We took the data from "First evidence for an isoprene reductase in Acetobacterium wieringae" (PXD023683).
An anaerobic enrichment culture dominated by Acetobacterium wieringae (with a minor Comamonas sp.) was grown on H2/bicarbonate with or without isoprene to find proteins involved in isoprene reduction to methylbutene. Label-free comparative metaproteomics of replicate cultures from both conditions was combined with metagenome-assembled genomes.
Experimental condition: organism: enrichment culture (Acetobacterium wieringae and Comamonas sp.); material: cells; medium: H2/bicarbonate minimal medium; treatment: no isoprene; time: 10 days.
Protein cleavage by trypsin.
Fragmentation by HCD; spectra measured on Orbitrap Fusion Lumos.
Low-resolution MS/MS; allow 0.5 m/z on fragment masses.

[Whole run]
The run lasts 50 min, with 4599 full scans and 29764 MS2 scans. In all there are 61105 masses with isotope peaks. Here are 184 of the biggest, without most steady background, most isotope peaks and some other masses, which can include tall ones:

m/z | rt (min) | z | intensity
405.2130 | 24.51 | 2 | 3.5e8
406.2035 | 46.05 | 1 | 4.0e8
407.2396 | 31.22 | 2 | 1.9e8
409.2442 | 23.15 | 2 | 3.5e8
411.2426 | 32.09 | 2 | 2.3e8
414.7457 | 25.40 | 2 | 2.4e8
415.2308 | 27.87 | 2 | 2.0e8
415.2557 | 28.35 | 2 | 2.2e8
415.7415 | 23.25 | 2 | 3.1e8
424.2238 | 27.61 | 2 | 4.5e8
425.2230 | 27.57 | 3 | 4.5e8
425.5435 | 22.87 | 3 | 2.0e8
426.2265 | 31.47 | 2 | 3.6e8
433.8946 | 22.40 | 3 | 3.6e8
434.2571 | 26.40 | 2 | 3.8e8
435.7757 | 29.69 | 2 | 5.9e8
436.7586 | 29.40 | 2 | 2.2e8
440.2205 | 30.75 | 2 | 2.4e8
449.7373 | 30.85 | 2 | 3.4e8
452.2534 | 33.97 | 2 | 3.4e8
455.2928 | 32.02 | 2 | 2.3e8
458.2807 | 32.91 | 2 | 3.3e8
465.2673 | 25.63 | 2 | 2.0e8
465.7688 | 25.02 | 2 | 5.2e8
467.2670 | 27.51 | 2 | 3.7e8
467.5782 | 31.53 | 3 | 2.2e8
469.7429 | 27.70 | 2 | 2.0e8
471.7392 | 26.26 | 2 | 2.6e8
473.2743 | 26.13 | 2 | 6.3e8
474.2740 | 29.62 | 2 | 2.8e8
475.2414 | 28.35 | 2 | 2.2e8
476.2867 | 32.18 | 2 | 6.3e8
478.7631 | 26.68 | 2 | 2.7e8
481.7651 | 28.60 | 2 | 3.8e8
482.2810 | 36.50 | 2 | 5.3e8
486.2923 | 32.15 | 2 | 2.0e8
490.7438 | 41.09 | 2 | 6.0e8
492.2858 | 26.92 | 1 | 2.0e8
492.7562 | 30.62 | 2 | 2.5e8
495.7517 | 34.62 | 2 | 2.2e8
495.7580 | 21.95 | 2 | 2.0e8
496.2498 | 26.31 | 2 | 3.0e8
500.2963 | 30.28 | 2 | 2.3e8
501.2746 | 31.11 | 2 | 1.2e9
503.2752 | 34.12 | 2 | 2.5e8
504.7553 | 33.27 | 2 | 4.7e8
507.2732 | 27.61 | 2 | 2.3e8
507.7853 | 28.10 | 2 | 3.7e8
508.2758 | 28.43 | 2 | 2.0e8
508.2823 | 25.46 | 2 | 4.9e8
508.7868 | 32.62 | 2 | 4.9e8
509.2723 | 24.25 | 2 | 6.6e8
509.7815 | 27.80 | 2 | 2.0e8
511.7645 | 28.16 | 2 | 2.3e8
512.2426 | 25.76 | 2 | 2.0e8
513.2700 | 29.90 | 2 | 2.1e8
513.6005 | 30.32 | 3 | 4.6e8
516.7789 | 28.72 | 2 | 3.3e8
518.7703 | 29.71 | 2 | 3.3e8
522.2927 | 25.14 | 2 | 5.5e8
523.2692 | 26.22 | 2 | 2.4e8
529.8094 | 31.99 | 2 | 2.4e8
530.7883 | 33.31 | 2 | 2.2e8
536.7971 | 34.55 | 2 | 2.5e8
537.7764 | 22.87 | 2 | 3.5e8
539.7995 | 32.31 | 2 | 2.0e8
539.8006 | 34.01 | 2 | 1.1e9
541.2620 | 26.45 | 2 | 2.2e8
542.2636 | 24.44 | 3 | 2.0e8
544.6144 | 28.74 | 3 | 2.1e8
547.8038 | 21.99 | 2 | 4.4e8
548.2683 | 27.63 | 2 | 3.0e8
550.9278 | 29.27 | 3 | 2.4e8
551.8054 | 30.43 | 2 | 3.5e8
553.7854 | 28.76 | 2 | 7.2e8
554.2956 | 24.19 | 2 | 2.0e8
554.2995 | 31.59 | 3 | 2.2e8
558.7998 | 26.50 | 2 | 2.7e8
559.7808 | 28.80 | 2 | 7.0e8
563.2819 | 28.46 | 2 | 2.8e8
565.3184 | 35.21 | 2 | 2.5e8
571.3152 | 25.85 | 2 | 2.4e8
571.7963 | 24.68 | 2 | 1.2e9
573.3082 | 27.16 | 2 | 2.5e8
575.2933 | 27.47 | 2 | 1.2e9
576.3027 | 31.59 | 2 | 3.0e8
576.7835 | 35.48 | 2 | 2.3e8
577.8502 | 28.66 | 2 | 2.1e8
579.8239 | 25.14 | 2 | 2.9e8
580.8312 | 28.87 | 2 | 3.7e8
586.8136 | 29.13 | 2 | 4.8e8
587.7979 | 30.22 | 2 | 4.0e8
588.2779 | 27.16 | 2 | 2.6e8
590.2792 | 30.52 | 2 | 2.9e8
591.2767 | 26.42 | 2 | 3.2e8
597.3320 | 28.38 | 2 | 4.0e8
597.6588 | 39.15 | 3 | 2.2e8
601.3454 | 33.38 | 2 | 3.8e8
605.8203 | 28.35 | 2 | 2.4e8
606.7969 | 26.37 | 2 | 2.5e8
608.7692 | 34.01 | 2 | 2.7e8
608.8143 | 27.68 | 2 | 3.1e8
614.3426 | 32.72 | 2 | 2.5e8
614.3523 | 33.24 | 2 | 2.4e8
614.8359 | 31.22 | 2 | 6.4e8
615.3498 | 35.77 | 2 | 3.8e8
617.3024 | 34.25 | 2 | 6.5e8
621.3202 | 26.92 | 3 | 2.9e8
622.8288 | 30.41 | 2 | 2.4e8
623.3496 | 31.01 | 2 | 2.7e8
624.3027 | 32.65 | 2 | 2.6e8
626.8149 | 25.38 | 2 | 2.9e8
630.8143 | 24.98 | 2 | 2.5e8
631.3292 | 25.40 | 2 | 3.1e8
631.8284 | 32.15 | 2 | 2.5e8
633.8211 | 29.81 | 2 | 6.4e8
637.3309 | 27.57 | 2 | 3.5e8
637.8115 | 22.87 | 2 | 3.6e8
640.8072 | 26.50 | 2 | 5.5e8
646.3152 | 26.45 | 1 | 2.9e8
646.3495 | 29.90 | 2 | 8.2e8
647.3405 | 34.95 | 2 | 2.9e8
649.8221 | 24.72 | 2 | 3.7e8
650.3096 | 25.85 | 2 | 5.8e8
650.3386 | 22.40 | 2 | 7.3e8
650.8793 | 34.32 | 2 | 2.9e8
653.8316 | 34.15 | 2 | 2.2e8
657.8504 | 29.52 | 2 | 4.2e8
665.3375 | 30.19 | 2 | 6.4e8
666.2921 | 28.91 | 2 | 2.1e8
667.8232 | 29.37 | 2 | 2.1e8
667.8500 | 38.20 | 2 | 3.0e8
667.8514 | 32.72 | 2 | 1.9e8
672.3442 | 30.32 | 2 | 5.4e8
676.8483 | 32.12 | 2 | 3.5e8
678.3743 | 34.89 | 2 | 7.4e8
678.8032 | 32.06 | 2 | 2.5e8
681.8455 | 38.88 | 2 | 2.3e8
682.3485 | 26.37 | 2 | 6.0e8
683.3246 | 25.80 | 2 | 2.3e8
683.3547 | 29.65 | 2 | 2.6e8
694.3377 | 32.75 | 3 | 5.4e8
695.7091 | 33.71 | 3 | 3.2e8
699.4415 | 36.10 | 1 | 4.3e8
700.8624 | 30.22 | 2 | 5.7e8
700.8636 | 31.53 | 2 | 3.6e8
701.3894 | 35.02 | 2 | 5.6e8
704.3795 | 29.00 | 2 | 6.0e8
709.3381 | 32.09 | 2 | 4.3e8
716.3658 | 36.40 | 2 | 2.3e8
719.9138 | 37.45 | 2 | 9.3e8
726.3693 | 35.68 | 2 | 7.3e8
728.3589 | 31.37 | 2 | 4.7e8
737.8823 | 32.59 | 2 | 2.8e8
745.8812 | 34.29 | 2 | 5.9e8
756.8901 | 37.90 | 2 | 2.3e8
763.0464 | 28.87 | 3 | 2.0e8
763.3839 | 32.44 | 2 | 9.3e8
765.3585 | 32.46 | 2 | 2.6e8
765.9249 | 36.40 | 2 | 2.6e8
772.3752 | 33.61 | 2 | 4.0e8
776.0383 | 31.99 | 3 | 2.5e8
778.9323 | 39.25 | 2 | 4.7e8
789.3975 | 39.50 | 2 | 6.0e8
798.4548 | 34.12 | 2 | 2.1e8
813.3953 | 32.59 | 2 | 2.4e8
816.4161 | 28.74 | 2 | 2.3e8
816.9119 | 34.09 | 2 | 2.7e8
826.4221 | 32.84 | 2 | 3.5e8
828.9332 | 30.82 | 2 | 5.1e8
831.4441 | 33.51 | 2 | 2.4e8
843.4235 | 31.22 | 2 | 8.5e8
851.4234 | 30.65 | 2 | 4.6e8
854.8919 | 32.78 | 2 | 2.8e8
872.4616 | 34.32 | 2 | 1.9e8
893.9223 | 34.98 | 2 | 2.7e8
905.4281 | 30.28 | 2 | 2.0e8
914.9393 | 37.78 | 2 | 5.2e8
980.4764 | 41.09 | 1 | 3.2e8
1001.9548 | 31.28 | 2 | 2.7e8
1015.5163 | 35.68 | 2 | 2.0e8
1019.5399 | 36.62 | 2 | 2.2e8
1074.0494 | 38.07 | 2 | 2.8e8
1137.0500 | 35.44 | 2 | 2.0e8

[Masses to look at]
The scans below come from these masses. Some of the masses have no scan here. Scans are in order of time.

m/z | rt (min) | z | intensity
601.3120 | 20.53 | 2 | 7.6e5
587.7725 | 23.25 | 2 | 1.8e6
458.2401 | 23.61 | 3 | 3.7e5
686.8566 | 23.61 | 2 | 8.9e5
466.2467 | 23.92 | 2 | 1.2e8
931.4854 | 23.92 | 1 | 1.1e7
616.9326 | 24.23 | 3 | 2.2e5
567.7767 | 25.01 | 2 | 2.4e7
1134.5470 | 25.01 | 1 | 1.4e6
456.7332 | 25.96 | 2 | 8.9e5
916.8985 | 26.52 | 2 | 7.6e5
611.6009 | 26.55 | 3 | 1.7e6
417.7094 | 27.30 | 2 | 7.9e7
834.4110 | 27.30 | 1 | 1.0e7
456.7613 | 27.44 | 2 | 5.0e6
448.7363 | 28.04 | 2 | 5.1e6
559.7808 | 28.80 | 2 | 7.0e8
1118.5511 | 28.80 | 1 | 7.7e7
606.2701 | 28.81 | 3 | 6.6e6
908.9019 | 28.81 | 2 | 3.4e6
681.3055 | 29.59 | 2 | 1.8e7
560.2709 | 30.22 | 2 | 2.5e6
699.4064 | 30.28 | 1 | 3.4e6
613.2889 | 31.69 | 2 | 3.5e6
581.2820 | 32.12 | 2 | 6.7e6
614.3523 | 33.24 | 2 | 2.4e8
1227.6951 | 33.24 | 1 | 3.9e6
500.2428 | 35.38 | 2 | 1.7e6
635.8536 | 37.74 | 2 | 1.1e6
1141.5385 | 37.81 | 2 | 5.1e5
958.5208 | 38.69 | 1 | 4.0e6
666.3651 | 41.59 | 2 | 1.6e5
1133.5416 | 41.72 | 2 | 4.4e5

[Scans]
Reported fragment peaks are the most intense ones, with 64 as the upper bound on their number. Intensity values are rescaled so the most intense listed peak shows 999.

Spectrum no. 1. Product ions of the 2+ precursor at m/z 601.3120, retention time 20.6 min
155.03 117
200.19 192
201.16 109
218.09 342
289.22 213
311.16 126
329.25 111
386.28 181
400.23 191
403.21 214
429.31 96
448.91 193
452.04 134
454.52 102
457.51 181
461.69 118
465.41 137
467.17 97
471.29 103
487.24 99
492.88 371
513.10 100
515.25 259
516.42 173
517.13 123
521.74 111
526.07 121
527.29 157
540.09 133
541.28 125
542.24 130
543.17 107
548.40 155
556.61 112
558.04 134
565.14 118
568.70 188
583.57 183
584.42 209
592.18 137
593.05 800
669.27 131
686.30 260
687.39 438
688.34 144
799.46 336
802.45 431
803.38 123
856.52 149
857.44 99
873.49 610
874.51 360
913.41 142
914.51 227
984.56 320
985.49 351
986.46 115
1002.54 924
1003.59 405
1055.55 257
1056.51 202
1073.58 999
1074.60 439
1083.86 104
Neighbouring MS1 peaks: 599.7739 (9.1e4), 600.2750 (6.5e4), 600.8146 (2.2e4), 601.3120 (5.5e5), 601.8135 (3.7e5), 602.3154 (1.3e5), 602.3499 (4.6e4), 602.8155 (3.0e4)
Peptide: KAEADGNINAAK (prob. 99%)
Marked peaks: 1073.58 y11; 1002.54 y10; 873.49 y9; 1074.60 y11 isotope; 687.39 y7; 802.45 y8; 1003.59 y10 isotope; 492.88 b10^2 or y10-18^2; 874.51 y9 isotope; 985.49 y10-17; 218.09 y2; 799.46 b8; 984.56 b10; 686.30 b7; 515.25 b5; 1055.55 b11; 403.21 y4; 289.22 y3; 200.19 b2; 400.23 b4; 386.28 y4-17; 688.34 y7 isotope; 913.41 b9; 669.27 b7-17; 311.16 b3-18; 803.38 y8 isotope; 986.46 y10-17 isotope; 329.25 b3; 487.24 a5

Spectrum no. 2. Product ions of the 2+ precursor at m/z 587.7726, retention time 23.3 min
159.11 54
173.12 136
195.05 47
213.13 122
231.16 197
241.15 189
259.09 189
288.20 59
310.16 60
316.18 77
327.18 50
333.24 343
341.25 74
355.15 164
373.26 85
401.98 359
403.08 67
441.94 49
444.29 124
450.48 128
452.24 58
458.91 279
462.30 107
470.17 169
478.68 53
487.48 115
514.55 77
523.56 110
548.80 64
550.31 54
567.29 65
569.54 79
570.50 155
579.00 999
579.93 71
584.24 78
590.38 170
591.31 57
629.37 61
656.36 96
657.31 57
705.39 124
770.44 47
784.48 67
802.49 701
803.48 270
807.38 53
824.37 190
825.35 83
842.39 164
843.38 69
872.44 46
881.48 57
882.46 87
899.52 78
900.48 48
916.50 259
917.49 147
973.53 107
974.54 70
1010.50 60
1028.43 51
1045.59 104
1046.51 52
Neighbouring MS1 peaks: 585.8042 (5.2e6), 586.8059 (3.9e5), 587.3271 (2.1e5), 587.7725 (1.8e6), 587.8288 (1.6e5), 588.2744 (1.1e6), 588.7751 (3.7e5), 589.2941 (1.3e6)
Peptide: EENPDKEWK (prob. 99%)
Marked peaks: 579.00 parent-18^2; 802.49 y6; 401.98 y6^2; 333.24 y2; 458.91 y7^2; 803.48 y6 isotope; 916.50 y7; 231.16 a2; 824.37 b7-18; 241.15 b2-18; 259.09 b2; 590.38 y4; 470.17 b4; 355.15 b3-18; 842.39 b7; 917.49 y7 isotope; 444.29 y3-18; 705.39 y5; 523.56 y8^2; 462.30 y3; 1045.59 y8; 373.26 b3; 899.52 y7-17; 316.18 y2-17; 843.38 b7 isotope; 784.48 y6-18; 567.29 b5-18; 1010.50 b8-18; 452.24 b4-18; 591.31 y4 isotope; 159.11 imm. W; 1046.51 y8 isotope; 1028.43 b8; 900.48 y7-17 isotope

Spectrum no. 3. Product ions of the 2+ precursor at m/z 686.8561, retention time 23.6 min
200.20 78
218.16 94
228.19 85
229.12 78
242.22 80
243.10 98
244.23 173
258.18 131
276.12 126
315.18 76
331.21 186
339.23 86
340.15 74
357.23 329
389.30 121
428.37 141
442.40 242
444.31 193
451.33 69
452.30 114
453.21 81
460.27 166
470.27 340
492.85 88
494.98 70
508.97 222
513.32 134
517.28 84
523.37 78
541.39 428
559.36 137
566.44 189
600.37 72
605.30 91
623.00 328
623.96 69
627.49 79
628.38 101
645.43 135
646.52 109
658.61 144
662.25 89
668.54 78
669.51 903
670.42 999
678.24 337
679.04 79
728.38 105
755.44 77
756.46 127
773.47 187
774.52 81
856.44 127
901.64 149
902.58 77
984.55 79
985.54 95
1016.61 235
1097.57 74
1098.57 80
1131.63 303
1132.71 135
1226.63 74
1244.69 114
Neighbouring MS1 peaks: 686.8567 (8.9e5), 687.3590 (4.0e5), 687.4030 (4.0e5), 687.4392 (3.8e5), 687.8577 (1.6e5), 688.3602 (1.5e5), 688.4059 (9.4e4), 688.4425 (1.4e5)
Peptide: GALDDKQQQLEK (prob. 99%)
Marked peaks: 678.24 parent-18^2; 357.23 b4; 623.00 y10^2; 1131.63 y9; 1016.61 y8; 508.97 y8^2; 444.31 a5; 566.44 y9^2; 773.47 y6; 901.64 y7; 658.61 y11^2; 645.43 y5; 1132.71 y9 isotope; 258.18 y2-18; 856.44 b8; 756.46 y6-17; 276.12 y2; 389.30 y3; 1244.69 y10; 728.38 b7; 628.38 y5-17; 492.85 b9^2; 339.23 b4-18; 517.28 y4; 774.52 y6 isotope; 242.22 b3; 627.49 y5-18; 984.55 b9; 902.58 y7 isotope; 755.44 y6-18; 1226.63 b11; 1097.57 b10; 600.37 b6; 451.33 y7^2

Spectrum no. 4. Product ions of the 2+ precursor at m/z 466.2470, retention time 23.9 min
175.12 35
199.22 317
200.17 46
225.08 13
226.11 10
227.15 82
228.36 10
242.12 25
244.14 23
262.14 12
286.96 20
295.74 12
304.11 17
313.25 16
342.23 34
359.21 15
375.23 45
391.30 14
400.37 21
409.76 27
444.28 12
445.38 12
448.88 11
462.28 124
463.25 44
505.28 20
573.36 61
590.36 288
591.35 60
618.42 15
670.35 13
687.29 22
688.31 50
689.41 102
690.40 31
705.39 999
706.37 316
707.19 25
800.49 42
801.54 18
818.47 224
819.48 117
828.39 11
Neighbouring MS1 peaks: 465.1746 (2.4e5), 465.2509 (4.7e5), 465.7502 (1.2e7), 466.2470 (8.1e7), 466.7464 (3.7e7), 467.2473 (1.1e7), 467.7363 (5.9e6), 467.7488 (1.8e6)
Peptide: LLDQSAER (prob. 99%)
Marked peaks: 705.39 y6; 199.22 a2; 706.37 y6 isotope; 590.36 y5; 818.47 y7; 462.28 y4; 819.48 y7 isotope; 227.15 b2; 573.36 y5-17; 591.35 y5 isotope; 688.31 y6-17; 375.23 y3; 463.25 y4 isotope; 800.49 y7-18; 175.12 y1; 342.23 b3; 409.76 y7^2; 687.29 y6-18; 801.54 y7-18 isotope

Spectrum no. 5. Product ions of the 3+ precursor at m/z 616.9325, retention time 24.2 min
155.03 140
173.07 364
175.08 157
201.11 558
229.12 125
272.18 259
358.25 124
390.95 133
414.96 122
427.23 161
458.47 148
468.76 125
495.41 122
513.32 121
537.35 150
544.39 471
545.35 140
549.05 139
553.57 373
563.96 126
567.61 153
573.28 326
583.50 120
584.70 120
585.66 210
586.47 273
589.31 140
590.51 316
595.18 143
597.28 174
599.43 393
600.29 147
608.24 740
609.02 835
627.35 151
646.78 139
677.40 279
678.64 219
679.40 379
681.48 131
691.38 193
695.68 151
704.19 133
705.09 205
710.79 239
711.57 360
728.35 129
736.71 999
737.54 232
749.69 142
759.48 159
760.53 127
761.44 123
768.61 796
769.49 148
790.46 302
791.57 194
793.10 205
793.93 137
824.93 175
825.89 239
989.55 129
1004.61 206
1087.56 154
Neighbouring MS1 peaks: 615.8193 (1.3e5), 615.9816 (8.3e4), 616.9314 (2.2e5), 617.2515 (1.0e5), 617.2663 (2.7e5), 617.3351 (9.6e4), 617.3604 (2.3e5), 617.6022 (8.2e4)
Peptide: AEIDGEM[Oxidation]GDSHM[Oxidation]GLQAR (prob. 99%)
Marked peaks: 768.61 y14^2; 201.11 b2; 544.39 y5 or y10^2; 173.07 a2; 710.79 y13^2; 691.38 y6; 824.93 y15^2; 597.28 b6-18; 175.08 y1; 1087.56 y10; 458.47 y8^2; 229.12 y2-17; 414.96 y7^2

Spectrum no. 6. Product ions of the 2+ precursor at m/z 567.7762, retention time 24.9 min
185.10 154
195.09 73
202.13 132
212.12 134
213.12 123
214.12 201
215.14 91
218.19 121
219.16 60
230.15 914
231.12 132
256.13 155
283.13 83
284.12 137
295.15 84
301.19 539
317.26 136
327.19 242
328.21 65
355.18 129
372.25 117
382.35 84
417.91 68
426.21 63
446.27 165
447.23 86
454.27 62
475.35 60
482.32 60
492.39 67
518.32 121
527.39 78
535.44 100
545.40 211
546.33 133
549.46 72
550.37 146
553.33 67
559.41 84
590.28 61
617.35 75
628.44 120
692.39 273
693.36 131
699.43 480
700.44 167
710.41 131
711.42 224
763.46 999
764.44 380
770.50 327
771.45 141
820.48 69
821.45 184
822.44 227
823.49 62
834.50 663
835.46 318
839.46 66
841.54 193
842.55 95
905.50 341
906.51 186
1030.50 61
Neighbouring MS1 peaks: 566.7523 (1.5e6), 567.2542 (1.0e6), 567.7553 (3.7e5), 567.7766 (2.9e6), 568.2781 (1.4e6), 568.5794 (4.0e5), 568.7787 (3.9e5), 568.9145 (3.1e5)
Peptide: DNAAAM[Oxidation]VEVAK (prob. 99%)
Marked peaks: 763.46 y7; 230.15 b2; 834.50 y8; 301.19 b3; 764.44 y7 isotope; 905.50 y9; 835.46 y8 isotope; 692.39 y6; 545.40 y5; 906.51 y9 isotope; 446.27 y4; 284.12 b3-17; 317.26 y3; 212.12 b2-18; 202.13 a2; 693.36 y6 isotope; 355.18 b4-17; 218.19 y2; 372.25 b4; 382.35 y7^2; 283.13 b3-18; 527.39 y5-18; 417.91 y8^2; 426.21 b5-17; 590.28 b6

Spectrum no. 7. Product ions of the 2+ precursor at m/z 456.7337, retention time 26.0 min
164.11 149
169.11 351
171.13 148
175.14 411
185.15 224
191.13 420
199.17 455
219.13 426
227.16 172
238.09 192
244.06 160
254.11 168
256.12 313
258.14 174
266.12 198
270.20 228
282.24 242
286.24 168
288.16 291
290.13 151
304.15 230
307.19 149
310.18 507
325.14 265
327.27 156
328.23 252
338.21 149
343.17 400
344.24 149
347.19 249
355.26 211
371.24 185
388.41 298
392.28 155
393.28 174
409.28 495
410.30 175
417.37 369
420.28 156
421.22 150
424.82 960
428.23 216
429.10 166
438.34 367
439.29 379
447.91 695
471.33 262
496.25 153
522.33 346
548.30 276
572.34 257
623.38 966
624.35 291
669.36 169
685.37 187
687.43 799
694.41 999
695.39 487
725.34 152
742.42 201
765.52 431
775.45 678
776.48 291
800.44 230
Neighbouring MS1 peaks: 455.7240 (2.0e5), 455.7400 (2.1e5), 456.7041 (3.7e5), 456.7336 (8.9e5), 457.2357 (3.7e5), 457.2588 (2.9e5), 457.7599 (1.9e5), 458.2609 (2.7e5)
Peptide: M[Oxidation]AATLAYR (prob. 99%)
Marked peaks: 694.41 y6; 623.38 y5; 447.91 parent-18^2; 409.28 y3; 695.39 y6 isotope; 765.52 y7; 219.13 b2; 191.13 a2; 175.14 y1; 522.33 y4; 624.35 y5 isotope; 410.30 y3 isotope; 290.13 b3; 338.21 y2

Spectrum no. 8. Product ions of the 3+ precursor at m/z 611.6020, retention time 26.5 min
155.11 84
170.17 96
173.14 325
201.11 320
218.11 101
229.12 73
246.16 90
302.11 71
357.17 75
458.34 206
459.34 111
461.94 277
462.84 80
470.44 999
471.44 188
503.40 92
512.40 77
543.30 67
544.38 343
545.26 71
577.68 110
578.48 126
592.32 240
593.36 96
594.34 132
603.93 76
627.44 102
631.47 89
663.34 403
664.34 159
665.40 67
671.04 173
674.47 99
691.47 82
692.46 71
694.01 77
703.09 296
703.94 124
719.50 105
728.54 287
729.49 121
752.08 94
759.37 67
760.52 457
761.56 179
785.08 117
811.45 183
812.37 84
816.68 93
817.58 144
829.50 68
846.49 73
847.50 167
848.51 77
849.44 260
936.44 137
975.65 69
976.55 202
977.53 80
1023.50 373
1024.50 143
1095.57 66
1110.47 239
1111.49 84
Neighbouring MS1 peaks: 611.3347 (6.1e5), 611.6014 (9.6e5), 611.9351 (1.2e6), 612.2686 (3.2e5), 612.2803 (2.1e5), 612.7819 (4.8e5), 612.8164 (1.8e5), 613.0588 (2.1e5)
Compared with scan 5, this peptide measures about 15.99 Da lighter. Recurring here: scan 5's b2, y6 and y8^2. Shifted by that mass, divided by the ion's charge: that scan's y13^2 to 703.09, y14^2 to 760.52.
Peptide: AEIDGEMGDSHM[Oxidation]GLQAR (prob. 85%) or AEIDGEM[Oxidation]GDSHMGLQAR (prob. 10%)
Marked peaks for the leading candidate: 760.52 y14^2; 544.38 y5 or y10^2; 173.14 a2; 201.11 b2; 703.09 y13^2; 458.34 y8^2; 811.45 y7-17; 503.40 b10^2; 246.16 y2; 812.37 y7-17 isotope; 691.47 y6; 694.01 y13-18^2; 229.12 y2-17

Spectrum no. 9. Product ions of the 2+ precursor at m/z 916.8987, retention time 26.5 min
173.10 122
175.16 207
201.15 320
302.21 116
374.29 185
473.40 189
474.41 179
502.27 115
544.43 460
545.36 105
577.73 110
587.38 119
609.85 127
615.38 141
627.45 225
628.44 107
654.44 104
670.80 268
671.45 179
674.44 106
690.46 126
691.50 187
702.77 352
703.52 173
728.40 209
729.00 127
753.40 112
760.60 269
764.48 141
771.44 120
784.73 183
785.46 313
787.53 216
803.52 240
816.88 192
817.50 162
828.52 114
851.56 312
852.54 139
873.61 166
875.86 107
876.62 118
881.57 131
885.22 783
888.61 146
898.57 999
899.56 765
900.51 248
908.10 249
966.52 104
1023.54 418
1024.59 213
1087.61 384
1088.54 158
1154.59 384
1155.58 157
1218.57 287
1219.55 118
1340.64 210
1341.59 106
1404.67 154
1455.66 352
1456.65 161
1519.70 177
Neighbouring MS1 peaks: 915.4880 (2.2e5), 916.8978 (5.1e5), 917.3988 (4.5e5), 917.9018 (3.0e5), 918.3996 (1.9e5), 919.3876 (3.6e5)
The same neutral mass as scan 8, at another charge and at about the same time. The peaks in common include scan 8's b2, y6, y13^2 and y14^2.
Peptide: AEIDGEMGDSHM[Oxidation]GLQAR (prob. 98%)
Marked peaks: 544.43 y5; 1087.61 y10; 702.77 y13^2; 201.15 b2; 785.46 b8-18 or b15-18^2; 1218.57 y11; 760.60 y14^2; 908.10 parent-18^2; 803.52 b8; 728.40 b7-18; 175.16 y1; 816.88 y15^2; 691.50 y6; 374.29 y3; 1519.70 y14; 1088.54 y10 isotope; 1404.67 y13; 615.38 b6; 881.57 y16^2; 609.85 y11^2; 173.10 a2; 587.38 a6; 1219.55 y11 isotope; 828.52 y7; 674.44 y6-17 or y12^2; 545.36 y5 isotope

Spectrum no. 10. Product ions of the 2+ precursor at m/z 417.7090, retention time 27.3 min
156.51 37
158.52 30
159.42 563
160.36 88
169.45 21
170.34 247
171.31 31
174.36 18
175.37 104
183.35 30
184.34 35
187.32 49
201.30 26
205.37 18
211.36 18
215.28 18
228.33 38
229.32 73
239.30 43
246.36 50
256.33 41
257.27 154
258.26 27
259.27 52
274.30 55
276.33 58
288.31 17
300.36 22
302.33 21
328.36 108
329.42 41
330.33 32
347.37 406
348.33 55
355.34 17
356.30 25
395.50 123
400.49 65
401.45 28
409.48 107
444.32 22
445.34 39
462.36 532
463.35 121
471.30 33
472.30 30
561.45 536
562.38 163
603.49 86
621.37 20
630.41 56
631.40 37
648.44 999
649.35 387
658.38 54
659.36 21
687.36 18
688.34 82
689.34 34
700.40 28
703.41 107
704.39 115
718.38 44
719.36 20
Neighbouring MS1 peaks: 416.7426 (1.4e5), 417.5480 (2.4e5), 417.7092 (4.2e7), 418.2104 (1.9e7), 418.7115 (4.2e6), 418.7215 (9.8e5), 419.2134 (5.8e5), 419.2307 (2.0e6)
Peptide: WSVDATR (prob. 99%)
Marked peaks: 648.44 y6; 561.45 y5; 462.36 y4; 347.37 y3; 649.35 y6 isotope; 562.38 y5 isotope; 257.27 b2-17; 463.35 y4 isotope; 175.37 y1; 276.33 y2; 630.41 y6-18; 274.30 b2; 259.27 y2-17; 246.36 a2; 256.33 b2-18; 445.34 y4-17; 444.32 y4-18; 355.34 b3-18

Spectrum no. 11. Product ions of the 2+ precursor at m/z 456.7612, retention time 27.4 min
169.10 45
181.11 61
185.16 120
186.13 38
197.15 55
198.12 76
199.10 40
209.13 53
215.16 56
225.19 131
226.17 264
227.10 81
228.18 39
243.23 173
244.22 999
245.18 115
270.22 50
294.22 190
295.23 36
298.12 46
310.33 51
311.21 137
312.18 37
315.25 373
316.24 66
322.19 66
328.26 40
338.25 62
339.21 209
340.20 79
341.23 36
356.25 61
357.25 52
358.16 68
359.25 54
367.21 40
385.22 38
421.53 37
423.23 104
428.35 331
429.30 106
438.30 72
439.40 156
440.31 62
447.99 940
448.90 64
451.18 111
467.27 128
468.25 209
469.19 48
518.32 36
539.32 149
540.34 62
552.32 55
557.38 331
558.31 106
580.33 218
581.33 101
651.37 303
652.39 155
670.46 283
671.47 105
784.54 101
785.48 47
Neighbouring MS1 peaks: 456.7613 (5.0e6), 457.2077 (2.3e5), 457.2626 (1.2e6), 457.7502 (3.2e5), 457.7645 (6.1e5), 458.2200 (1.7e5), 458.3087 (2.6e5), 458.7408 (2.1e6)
Peptide: QNLELAPK (prob. 99%)
Marked peaks: 244.22 y2; 447.99 parent-18^2; 315.25 y3; 428.35 y4; 557.38 y5; 651.37 b6-18; 670.46 y6; 226.17 b2-17 or y2-18; 580.33 b5-18; 468.25 b4-17; 339.21 b3-17; 243.23 b2; 539.32 y5-18; 225.19 b2-18; 467.27 b4-18; 429.30 y4 isotope; 558.31 y5 isotope; 671.47 y6 isotope; 784.54 y7; 338.25 b3-18; 356.25 b3; 215.16 a2; 469.19 b4-17 isotope; 785.48 y7 isotope; 328.26 a3

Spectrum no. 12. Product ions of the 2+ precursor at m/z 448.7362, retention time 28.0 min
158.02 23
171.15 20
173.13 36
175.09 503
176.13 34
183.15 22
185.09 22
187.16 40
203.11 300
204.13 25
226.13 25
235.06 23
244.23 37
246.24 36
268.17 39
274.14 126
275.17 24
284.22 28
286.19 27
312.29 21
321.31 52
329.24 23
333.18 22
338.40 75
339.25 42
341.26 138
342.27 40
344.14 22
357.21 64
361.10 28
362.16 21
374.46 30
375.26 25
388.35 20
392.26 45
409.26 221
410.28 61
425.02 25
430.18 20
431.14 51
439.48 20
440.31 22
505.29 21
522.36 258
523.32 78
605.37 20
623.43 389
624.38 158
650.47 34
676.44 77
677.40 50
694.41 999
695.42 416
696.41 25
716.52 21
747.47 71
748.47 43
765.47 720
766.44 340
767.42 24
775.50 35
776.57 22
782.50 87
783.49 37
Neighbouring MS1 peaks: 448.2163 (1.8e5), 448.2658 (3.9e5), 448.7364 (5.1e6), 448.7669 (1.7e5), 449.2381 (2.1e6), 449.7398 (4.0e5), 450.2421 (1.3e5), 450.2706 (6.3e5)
Compared with scan 7, this peptide measures about 16.00 Da lighter. Shared peaks include that scan's y3, y4, y5, y6 and y7. Moved by the same mass: scan 7's b2 to 203.11, b3 to 274.14.
Peptide: MAATLAYR (prob. 99%)
Marked peaks: 694.41 y6; 765.47 y7; 175.09 a2 or y1; 695.42 y6 isotope; 623.43 y5; 766.44 y7 isotope; 203.11 b2; 522.36 y4; 409.26 y3; 624.38 y5 isotope; 274.14 b3; 523.32 y4 isotope; 676.44 y6-18; 747.47 y7-18; 357.21 b4-18; 410.28 y3 isotope; 392.26 y3-17; 246.24 a3; 185.09 b2-18; 505.29 y4-17; 605.37 y5-18

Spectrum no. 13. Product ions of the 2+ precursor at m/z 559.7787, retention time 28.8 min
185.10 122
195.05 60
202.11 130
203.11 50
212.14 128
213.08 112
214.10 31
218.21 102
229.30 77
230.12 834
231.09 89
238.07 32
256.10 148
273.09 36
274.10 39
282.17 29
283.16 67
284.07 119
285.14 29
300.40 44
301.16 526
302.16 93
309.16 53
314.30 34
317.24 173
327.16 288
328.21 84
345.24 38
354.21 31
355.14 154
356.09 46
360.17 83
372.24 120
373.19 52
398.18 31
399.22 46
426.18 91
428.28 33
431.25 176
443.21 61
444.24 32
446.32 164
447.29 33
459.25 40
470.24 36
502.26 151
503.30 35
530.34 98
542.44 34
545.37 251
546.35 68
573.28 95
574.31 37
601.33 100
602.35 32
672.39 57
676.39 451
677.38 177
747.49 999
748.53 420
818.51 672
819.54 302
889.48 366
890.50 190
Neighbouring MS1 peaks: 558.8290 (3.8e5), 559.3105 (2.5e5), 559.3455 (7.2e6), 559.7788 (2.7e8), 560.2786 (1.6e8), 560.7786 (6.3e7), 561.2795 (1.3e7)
Relative to scan 6, the neutral mass is about 16.00 Da lighter. The peaks in common include that scan's b2, b3, b4, y2, y3, y4 and y5. Shifted by that mass: that scan's b6 to 574.31, y6 to 676.39, y7 to 747.49, y8 to 818.51, y9 to 889.48.
Peptide: DNAAAMVEVAK (prob. 99%)
Marked peaks: 747.49 y7; 230.12 b2; 818.51 y8; 301.16 b3; 676.39 y6; 748.53 y7 isotope; 889.48 y9; 819.54 y8 isotope; 545.37 y5; 890.50 y9 isotope; 677.38 y6 isotope; 317.24 y3; 446.32 y4; 355.14 b4-17; 502.26 y10^2; 202.11 a2; 212.14 b2-18; 372.24 b4; 284.07 b3-17; 218.21 y2; 426.18 b5-17; 283.16 b3-18; 443.21 b5; 356.09 b4-17 isotope; 574.31 b6; 447.29 y4 isotope; 428.28 y4-18; 354.21 b4-18

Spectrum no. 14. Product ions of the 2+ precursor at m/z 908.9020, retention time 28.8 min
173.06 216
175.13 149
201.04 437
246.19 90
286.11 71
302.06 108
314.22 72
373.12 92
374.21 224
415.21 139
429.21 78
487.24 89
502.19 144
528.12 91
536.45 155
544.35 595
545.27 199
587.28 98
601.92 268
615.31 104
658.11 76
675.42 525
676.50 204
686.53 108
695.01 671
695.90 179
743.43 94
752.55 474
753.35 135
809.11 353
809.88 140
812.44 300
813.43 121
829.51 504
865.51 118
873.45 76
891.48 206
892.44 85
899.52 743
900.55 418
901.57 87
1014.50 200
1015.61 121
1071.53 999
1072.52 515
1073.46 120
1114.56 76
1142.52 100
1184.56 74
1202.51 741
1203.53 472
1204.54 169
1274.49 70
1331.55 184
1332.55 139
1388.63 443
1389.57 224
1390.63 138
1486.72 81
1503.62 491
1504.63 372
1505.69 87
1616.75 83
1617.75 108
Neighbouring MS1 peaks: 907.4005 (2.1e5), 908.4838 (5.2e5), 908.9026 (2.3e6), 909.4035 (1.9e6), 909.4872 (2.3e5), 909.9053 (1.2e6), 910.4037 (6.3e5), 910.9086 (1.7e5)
Compared with scan 9, this peptide measures about 15.99 Da lighter. Shared peaks include scan 9's b2, b6, y1, y3 and y5. Shifted by that mass, divided by the ion's charge: that scan's y6 to 675.42, y7 to 812.44, y10 to 1071.53, y11 to 1202.51, y11^2 to 601.92.
Peptide: AEIDGEMGDSHMGLQAR (prob. 99%)
Marked peaks: 1071.53 y10; 899.52 y8; 1202.51 y11; 695.01 y13^2; 544.35 y5; 675.42 y6; 1072.52 y10 isotope; 1503.62 y14; 752.55 y14^2; 1203.53 y11 isotope; 1388.63 y13; 201.04 b2; 900.55 y8 isotope; 1504.63 y14 isotope; 809.11 y15^2; 812.44 y7; 601.92 y11^2; 1389.57 y13 isotope; 374.21 y3; 173.06 a2; 676.50 y6 isotope; 1014.50 y9; 545.27 y5 isotope; 1331.55 y12; 536.45 y10^2; 175.13 y1; 1332.55 y12 isotope; 813.43 y7 isotope; 1015.61 y9 isotope; 615.31 b6; 1142.52 b11; 587.28 a6; 743.43 y14-18^2; 246.19 y2; 487.24 y4; 1616.75 y15; 1486.72 y14-17; 429.21 b4; 1114.56 a11; 873.45 y16^2; 1184.56 y11-18; 314.22 b3; 286.11 a3

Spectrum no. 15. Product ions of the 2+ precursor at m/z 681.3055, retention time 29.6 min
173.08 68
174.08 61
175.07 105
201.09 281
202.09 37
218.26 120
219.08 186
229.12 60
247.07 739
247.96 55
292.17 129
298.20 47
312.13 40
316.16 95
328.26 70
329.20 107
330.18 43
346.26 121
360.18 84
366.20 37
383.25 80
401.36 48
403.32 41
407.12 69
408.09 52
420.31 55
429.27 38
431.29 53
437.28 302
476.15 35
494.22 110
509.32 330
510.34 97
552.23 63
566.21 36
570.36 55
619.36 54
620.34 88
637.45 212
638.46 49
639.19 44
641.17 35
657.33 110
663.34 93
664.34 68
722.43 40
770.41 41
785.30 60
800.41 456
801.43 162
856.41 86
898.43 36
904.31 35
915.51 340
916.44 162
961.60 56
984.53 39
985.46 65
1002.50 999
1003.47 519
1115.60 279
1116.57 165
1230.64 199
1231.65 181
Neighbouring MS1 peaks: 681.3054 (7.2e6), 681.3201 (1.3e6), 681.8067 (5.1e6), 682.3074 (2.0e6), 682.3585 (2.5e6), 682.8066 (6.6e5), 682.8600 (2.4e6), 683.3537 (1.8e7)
Peptide: MDISDYQYQAK (prob. 99%)
Marked peaks: 1002.50 y8; 247.07 b2; 1003.47 y8 isotope; 800.41 y6; 915.51 y7; 509.32 y4; 201.09 y2-17; 1115.60 y9; 637.45 y5; 1230.64 y10; 219.08 a2; 1231.65 y10 isotope; 1116.57 y9 isotope; 801.43 y6 isotope; 916.44 y7 isotope; 346.26 y3; 218.26 y2; 329.20 y3-17; 510.34 y4 isotope; 620.34 y5-17; 360.18 b3; 328.26 y3-18; 985.46 y8-17; 229.12 b2-18; 619.36 y5-18; 638.46 y5 isotope; 984.53 y8-18; 429.27 b4-18; 898.43 y7-17

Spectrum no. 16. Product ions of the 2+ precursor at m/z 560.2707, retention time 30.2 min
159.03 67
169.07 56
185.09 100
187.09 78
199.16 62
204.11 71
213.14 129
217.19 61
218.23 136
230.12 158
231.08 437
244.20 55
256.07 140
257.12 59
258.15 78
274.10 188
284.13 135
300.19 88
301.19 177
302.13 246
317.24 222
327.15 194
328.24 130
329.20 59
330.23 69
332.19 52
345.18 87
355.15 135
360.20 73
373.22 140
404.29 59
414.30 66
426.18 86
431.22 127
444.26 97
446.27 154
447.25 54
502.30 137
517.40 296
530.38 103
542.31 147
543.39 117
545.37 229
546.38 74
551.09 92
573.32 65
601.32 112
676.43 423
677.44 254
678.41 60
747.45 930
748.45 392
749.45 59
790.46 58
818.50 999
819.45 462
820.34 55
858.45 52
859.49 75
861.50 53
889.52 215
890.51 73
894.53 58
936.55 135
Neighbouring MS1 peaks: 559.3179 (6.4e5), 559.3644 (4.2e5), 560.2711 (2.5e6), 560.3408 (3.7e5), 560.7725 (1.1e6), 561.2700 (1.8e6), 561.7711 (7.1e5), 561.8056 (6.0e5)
Compared with scan 13, this peptide measures about 0.98 Da heavier. The peaks in common include that scan's y2, y3, y4, y5, y6, y7, y8 and y9.
Peptide: DN[Deamidated]AAAMVEVAK (prob. 80%) or something unlisted (prob. 20%)
Marked peaks: 818.50 y8; 747.45 y7; 819.45 y8 isotope; 231.08 b2; 676.43 y6; 748.45 y7 isotope; 302.13 b3; 545.37 y5; 317.24 y3; 889.52 y9; 274.10 a3; 446.27 y4; 373.22 b4; 218.23 y2; 284.13 b3-18; 355.15 b4-18; 213.14 b2-18; 444.26 b5; 300.19 y3-17; 345.18 a4; 426.18 b5-18; 546.38 y5 isotope; 890.51 y9 isotope; 447.25 y4 isotope

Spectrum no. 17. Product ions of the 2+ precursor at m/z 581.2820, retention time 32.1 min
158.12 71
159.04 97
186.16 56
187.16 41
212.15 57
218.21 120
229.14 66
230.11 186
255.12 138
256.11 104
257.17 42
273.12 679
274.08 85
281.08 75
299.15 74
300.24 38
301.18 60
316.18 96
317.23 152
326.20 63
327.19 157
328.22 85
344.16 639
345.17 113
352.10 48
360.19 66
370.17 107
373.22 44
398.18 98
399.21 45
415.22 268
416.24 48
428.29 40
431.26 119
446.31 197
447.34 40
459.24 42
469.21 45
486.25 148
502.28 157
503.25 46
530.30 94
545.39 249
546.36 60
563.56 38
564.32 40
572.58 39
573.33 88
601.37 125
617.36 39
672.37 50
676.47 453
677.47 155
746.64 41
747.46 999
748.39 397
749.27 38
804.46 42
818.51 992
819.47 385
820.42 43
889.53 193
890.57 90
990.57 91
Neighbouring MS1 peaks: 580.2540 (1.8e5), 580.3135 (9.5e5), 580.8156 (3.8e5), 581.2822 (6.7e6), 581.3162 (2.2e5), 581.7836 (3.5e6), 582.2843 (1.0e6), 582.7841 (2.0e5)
Peptide: [Carbamyl]-DNAAAMVEVAK (prob. 45%) or something unlisted (prob. 55%)
Marked peaks: 747.46 y7; 818.51 y8; 273.12 b2; 344.16 b3; 676.47 y6; 748.39 y7 isotope; 819.47 y8 isotope; 415.22 b4; 545.39 y5; 446.31 y4; 889.53 y9; 327.19 b3-17; 502.28 y10^2; 677.47 y6 isotope; 317.23 y3; 486.25 b5; 255.12 b2-18; 218.21 y2; 398.18 b4-17; 159.04 b1; 316.18 a3; 890.57 y9 isotope; 326.20 b3-18; 546.36 y5 isotope; 416.24 b4 isotope; 469.21 b5-17; 447.34 y4 isotope; 428.29 y4-18; 617.36 b6

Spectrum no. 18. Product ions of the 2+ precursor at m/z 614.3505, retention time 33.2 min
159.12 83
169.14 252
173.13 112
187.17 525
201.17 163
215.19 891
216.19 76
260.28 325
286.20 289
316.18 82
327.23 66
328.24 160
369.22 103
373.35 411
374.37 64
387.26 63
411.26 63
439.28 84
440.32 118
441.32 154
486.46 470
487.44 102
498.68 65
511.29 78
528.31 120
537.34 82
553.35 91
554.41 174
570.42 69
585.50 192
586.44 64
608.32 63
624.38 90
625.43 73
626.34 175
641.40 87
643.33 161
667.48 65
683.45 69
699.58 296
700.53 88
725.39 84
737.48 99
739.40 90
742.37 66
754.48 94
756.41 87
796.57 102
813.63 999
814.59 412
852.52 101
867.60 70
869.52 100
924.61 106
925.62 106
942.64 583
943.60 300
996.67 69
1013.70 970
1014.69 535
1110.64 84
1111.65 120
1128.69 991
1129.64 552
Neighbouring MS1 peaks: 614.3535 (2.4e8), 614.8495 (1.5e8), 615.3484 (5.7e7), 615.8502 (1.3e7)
Peptide: VDAENNVLLIK (prob. 99%)
Marked peaks: 813.63 y7; 1128.69 y10; 1013.70 y9; 215.19 b2; 942.64 y8; 1129.64 y10 isotope; 1014.69 y9 isotope; 187.17 a2; 486.46 y4; 814.59 y7 isotope; 373.35 y3; 260.28 y2; 943.60 y8 isotope; 699.58 y6; 286.20 b3; 585.50 y5; 626.34 b6-17; 643.33 b6; 1111.65 y10-17; 924.61 y8-18; 487.44 y4 isotope; 796.57 y7-17; 700.53 y6 isotope; 725.39 b7-17; 1110.64 y10-18; 511.29 b5-18; 996.67 y9-17; 742.37 b7; 374.37 y3 isotope; 586.44 y5 isotope; 387.26 a4

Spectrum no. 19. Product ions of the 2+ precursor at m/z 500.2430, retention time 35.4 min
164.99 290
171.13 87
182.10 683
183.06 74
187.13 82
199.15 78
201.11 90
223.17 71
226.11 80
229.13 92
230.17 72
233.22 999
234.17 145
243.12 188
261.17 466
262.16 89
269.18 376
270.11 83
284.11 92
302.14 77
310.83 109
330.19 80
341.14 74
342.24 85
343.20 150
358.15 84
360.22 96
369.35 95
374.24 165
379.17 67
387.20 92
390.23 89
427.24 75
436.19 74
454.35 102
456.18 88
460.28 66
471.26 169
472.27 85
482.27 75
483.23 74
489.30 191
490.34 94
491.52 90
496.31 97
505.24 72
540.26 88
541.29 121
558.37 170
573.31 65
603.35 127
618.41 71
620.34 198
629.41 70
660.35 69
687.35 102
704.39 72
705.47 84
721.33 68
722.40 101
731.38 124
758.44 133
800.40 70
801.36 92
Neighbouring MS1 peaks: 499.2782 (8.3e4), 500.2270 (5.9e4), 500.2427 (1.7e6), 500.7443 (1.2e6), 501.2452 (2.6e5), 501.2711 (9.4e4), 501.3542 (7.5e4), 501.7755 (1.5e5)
Peptide: FILDNQSY (prob. 99%)
Marked peaks: 233.22 a2; 182.10 y1; 261.17 b2; 269.18 y2; 489.30 b4; 243.12 b2-18; 471.26 b4-18; 374.24 b3; 603.35 b5; 731.38 b6; 801.36 b7-17; 800.40 b7-18; 721.33 y6-18; 379.17 y3-18

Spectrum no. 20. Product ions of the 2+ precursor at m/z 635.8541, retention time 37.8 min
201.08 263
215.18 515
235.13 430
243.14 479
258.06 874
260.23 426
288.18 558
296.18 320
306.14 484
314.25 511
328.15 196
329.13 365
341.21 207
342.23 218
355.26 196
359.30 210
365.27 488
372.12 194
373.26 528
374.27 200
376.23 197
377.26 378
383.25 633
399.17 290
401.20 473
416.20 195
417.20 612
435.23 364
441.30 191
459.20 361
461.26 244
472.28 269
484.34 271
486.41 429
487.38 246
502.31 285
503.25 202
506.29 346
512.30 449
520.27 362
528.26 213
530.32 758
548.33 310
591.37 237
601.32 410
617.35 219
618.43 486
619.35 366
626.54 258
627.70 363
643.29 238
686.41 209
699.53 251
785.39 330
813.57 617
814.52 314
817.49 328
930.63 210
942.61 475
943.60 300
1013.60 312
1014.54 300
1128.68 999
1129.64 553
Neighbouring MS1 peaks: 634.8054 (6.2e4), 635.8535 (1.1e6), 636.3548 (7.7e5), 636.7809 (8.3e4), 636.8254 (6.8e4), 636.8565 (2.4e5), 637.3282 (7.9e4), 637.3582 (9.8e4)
Compared with scan 18, this peptide measures about 43.01 Da heavier. Recurring here: that scan's y2, y3, y4, y6, y7, y8, y9 and y10. Shifted by that mass: that scan's b2 to 258.06, b3 to 329.13, b6 to 686.41, b7 to 785.39.
Peptide: [Carbamyl]-VDAENNVLLIK (prob. 80%) or something unlisted (prob. 20%)
Marked peaks: 1128.68 y10; 258.06 b2; 813.57 y7; 1129.64 y10 isotope; 373.26 y3; 942.61 y8; 486.41 y4; 260.23 y2; 329.13 b3; 785.39 b7; 814.52 y7 isotope; 1013.60 y9; 943.60 y8 isotope; 472.28 y8^2; 699.53 y6; 686.41 b6; 355.26 y3-18

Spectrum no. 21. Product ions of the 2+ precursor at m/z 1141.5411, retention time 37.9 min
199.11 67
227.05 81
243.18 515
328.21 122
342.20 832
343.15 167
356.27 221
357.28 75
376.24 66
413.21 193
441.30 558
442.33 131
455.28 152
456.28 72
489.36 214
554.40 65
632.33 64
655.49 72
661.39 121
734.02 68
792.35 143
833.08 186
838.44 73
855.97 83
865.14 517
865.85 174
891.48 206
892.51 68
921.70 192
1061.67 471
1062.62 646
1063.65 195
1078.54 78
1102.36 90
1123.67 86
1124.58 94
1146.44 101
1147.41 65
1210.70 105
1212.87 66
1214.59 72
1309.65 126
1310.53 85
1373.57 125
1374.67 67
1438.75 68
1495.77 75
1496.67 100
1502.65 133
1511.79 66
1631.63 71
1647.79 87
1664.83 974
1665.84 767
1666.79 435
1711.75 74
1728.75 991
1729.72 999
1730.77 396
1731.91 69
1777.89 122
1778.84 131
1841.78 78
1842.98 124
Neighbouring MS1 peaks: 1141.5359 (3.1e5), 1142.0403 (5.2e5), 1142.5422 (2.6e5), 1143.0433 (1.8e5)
Peptide: LEVVIPEEYM[Oxidation]GDVMGDINSR (prob. 99%)
Marked peaks: 1729.72 y15 isotope; 1728.75 y15; 342.20 b3; 441.30 b4; 865.14 y15^2; 243.18 b2; 489.36 y4; 891.48 y8 or b8-18; 413.21 a4; 921.70 y16^2; 792.35 y7; 1502.65 y13; 442.33 b4 isotope; 1373.57 y12; 661.39 y6; 1210.70 y11; 855.97 y15-18^2; 1841.78 y16; 1711.75 y15-17; 1631.63 y14; 376.24 y3; 554.40 b5

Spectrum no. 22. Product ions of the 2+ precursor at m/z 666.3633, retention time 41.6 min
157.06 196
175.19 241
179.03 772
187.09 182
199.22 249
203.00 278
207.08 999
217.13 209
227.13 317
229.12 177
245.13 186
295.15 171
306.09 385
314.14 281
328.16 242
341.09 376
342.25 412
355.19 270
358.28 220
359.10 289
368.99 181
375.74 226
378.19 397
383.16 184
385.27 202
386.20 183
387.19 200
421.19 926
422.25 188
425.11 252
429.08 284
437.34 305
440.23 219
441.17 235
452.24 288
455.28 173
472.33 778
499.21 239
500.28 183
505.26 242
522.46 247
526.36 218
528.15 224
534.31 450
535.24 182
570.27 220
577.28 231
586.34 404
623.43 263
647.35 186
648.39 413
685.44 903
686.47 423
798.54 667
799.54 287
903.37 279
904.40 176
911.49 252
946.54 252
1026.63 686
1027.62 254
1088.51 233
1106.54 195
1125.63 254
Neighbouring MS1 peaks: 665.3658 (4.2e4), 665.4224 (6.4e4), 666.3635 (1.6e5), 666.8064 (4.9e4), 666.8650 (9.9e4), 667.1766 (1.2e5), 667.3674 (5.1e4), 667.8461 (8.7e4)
Peptide: [Carbamyl]-YVDLIVNPEVK (prob. 90%)
Marked peaks: 207.08 b1; 421.19 b3; 685.44 y6; 472.33 y4; 179.03 a1; 1026.63 y9; 798.54 y7; 534.31 b4; 686.47 y6 isotope; 586.34 y5; 306.09 b2; 799.54 y7 isotope; 1027.62 y9 isotope; 1125.63 y10; 911.49 y8; 358.28 y3-17; 422.25 b3 isotope; 647.35 b5; 535.24 b4 isotope; 455.28 y4-17

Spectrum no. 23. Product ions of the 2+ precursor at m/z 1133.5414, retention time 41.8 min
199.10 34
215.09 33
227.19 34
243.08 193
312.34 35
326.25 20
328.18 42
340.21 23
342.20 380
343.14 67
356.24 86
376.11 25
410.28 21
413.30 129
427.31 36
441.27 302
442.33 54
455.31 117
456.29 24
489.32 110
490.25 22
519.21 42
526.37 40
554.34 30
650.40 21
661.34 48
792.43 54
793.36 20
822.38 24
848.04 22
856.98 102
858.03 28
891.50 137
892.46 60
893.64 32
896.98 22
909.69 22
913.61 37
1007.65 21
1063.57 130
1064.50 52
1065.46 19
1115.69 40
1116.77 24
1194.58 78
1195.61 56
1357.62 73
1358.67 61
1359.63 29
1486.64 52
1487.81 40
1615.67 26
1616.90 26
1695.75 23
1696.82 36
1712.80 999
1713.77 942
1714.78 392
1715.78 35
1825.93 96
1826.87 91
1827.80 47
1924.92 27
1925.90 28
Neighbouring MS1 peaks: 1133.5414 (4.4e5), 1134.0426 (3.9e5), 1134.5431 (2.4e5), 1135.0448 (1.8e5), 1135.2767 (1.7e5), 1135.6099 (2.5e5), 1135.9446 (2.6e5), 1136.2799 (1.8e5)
Compared with scan 21, the neutral mass is about 16.00 Da lighter. The peaks in common include scan 21's b2, b3, b4, b5, y3, y4, y6 and y7. Shifted by that mass, divided by the ion's charge: that scan's y11 to 1194.58, y13 to 1486.64, y14 to 1615.67, y15 to 1712.80, y15^2 to 856.98.
Peptide: LEVVIPEEYMGDVMGDINSR (prob. 99%)
Marked peaks: 1712.80 y15; 1713.77 y15 isotope; 342.20 b3; 441.27 b4; 243.08 b2; 891.50 y8 or b8-18; 1063.57 y10; 413.30 a4; 489.32 y4; 856.98 y15^2; 1825.93 y16; 1826.87 y16 isotope; 1194.58 y11; 1195.61 y11 isotope; 792.43 y7; 442.33 b4 isotope; 1064.50 y10 isotope; 1486.64 y13; 661.34 y6; 526.37 a5; 1487.81 y13 isotope; 913.61 y16^2; 215.09 a2; 554.34 b5; 1925.90 y17 isotope; 1924.92 y17; 1615.67 y14; 376.11 y3; 1695.75 y15-17; 490.25 y4 isotope; 848.04 y15-18^2; 793.36 y7 isotope

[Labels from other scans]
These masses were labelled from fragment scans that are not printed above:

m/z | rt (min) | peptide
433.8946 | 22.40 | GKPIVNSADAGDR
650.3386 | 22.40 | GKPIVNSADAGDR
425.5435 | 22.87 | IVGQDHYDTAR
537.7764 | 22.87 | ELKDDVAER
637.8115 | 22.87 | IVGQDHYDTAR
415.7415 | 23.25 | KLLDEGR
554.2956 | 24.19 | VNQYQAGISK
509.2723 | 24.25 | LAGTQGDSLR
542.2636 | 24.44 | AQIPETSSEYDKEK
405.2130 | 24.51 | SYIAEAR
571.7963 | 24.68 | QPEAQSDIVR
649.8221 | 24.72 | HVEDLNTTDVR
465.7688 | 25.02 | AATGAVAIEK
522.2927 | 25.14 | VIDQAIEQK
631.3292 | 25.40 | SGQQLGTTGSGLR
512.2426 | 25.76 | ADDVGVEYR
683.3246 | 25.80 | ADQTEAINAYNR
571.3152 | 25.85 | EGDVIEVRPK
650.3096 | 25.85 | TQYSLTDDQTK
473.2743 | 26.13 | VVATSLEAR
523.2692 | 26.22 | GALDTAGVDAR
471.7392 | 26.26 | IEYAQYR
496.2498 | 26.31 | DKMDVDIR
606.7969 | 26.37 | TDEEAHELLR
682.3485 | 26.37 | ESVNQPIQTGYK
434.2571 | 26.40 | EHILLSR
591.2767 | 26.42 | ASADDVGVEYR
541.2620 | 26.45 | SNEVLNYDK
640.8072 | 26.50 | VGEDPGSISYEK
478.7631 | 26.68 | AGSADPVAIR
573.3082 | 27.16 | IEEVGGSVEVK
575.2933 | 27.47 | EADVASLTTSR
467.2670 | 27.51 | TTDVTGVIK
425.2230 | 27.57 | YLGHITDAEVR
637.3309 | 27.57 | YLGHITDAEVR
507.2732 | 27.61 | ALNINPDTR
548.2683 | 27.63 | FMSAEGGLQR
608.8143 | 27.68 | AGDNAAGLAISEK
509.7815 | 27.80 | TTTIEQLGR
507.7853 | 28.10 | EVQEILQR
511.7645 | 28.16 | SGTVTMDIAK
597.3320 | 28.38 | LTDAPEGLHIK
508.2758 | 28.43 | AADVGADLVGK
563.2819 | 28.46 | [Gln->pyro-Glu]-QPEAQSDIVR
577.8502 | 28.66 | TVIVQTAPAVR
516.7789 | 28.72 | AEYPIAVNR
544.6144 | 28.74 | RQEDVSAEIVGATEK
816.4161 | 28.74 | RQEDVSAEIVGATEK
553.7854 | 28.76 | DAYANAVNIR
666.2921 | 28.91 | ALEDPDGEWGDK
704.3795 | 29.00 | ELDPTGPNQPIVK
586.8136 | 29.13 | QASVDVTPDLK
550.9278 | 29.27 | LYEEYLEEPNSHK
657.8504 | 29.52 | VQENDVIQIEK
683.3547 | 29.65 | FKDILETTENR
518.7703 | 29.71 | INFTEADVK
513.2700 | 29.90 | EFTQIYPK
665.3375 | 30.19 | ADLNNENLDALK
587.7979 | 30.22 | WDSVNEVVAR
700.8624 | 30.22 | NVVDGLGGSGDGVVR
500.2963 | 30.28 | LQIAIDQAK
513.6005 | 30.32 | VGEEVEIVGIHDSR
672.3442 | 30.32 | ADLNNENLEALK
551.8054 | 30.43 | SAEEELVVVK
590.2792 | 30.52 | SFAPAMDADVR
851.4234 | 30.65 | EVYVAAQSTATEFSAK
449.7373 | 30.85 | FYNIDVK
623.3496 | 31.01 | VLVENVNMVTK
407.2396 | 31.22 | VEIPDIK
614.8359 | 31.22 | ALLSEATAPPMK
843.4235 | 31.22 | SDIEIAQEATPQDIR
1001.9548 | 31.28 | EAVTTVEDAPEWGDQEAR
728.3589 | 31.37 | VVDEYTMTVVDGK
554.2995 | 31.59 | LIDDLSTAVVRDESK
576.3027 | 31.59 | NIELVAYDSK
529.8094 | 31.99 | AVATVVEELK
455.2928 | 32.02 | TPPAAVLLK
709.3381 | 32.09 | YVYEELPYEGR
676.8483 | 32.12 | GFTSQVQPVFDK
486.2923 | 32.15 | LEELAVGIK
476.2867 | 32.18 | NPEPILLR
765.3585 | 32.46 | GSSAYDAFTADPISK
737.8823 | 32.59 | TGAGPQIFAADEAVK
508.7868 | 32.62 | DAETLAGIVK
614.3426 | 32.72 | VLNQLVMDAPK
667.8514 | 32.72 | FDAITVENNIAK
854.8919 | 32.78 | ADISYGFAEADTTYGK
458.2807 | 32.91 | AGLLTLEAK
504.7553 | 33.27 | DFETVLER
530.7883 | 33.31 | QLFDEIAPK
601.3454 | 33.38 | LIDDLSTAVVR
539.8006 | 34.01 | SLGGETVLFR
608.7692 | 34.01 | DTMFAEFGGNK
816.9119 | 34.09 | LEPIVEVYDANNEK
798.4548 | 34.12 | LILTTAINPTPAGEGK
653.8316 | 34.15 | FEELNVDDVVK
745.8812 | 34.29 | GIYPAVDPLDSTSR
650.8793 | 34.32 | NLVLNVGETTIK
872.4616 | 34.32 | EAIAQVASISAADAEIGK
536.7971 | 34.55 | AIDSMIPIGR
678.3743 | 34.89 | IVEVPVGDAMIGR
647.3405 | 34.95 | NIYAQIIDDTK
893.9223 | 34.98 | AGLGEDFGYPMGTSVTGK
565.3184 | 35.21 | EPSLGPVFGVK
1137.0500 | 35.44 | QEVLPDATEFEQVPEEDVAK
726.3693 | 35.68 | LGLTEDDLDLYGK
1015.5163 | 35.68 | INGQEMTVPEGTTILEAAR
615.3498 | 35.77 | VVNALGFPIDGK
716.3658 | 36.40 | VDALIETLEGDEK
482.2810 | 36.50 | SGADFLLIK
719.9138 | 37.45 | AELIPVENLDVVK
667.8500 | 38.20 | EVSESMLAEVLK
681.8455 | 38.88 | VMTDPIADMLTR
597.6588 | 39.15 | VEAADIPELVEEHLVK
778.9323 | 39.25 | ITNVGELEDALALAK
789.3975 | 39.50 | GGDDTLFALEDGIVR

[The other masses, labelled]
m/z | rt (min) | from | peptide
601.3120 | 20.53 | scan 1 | KAEADGNINAAK
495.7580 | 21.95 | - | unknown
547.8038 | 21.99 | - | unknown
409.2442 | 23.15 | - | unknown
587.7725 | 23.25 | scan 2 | EENPDKEWK
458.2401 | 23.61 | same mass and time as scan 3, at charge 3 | GALDDKQQQLEK
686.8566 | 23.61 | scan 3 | GALDDKQQQLEK
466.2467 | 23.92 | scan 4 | LLDQSAER
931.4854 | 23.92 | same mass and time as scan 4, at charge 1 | LLDQSAER
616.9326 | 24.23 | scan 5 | AEIDGEM[Oxidation]GDSHM[Oxidation]GLQAR
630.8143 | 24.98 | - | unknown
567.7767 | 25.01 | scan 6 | DNAAAM[Oxidation]VEVAK
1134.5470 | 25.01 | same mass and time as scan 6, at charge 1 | DNAAAM[Oxidation]VEVAK
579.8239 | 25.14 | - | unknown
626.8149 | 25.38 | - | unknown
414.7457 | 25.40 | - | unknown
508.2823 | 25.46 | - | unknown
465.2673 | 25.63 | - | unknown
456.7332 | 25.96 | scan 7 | M[Oxidation]AATLAYR
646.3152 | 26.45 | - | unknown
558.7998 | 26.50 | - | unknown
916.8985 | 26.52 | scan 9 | AEIDGEMGDSHM[Oxidation]GLQAR
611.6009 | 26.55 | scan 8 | AEIDGEMGDSHM[Oxidation]GLQAR (site uncertain)
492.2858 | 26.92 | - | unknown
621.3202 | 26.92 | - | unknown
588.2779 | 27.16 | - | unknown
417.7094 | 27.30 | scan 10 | WSVDATR
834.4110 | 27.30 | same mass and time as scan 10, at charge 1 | WSVDATR
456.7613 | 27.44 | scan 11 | QNLELAPK
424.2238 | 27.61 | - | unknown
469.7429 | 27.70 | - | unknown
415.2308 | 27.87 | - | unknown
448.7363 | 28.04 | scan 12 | MAATLAYR
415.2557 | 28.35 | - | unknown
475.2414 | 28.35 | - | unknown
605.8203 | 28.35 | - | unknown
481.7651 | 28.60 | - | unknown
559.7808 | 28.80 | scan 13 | DNAAAMVEVAK
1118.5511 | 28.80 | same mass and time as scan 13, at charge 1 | DNAAAMVEVAK
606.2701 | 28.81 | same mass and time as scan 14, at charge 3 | AEIDGEMGDSHMGLQAR
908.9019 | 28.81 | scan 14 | AEIDGEMGDSHMGLQAR
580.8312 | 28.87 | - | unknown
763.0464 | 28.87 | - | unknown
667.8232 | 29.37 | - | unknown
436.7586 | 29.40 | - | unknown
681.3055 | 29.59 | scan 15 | MDISDYQYQAK
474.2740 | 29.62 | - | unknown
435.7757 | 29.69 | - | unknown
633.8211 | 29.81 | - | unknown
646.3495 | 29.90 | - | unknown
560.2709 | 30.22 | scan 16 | DN[Deamidated]AAAMVEVAK (uncertain)
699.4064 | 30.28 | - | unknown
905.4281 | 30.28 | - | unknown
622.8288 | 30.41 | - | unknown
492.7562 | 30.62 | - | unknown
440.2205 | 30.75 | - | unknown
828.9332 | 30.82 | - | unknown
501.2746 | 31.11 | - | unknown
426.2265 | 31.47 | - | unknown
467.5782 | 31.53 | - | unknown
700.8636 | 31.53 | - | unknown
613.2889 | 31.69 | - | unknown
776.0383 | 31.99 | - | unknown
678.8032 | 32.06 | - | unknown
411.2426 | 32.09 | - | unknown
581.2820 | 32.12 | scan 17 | [Carbamyl]-DNAAAMVEVAK (only a guess)
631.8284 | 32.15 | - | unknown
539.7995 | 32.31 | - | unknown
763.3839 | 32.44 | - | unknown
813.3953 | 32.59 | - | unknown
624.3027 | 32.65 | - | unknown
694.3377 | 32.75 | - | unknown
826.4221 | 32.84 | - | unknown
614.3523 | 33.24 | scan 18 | VDAENNVLLIK
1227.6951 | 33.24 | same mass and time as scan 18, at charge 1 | VDAENNVLLIK
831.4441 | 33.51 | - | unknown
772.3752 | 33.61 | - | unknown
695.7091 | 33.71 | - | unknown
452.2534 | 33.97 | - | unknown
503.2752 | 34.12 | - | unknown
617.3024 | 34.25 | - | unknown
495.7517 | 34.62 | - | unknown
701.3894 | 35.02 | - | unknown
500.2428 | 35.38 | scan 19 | FILDNQSY
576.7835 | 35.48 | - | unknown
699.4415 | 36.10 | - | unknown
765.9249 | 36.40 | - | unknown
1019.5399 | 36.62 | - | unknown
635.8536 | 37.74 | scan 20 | [Carbamyl]-VDAENNVLLIK (uncertain)
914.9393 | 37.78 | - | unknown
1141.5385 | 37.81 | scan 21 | LEVVIPEEYM[Oxidation]GDVMGDINSR
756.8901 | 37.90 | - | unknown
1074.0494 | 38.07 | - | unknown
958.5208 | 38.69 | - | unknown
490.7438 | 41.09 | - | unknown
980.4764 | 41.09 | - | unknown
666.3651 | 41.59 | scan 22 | [Carbamyl]-YVDLIVNPEVK
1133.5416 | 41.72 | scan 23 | LEVVIPEEYMGDVMGDINSR
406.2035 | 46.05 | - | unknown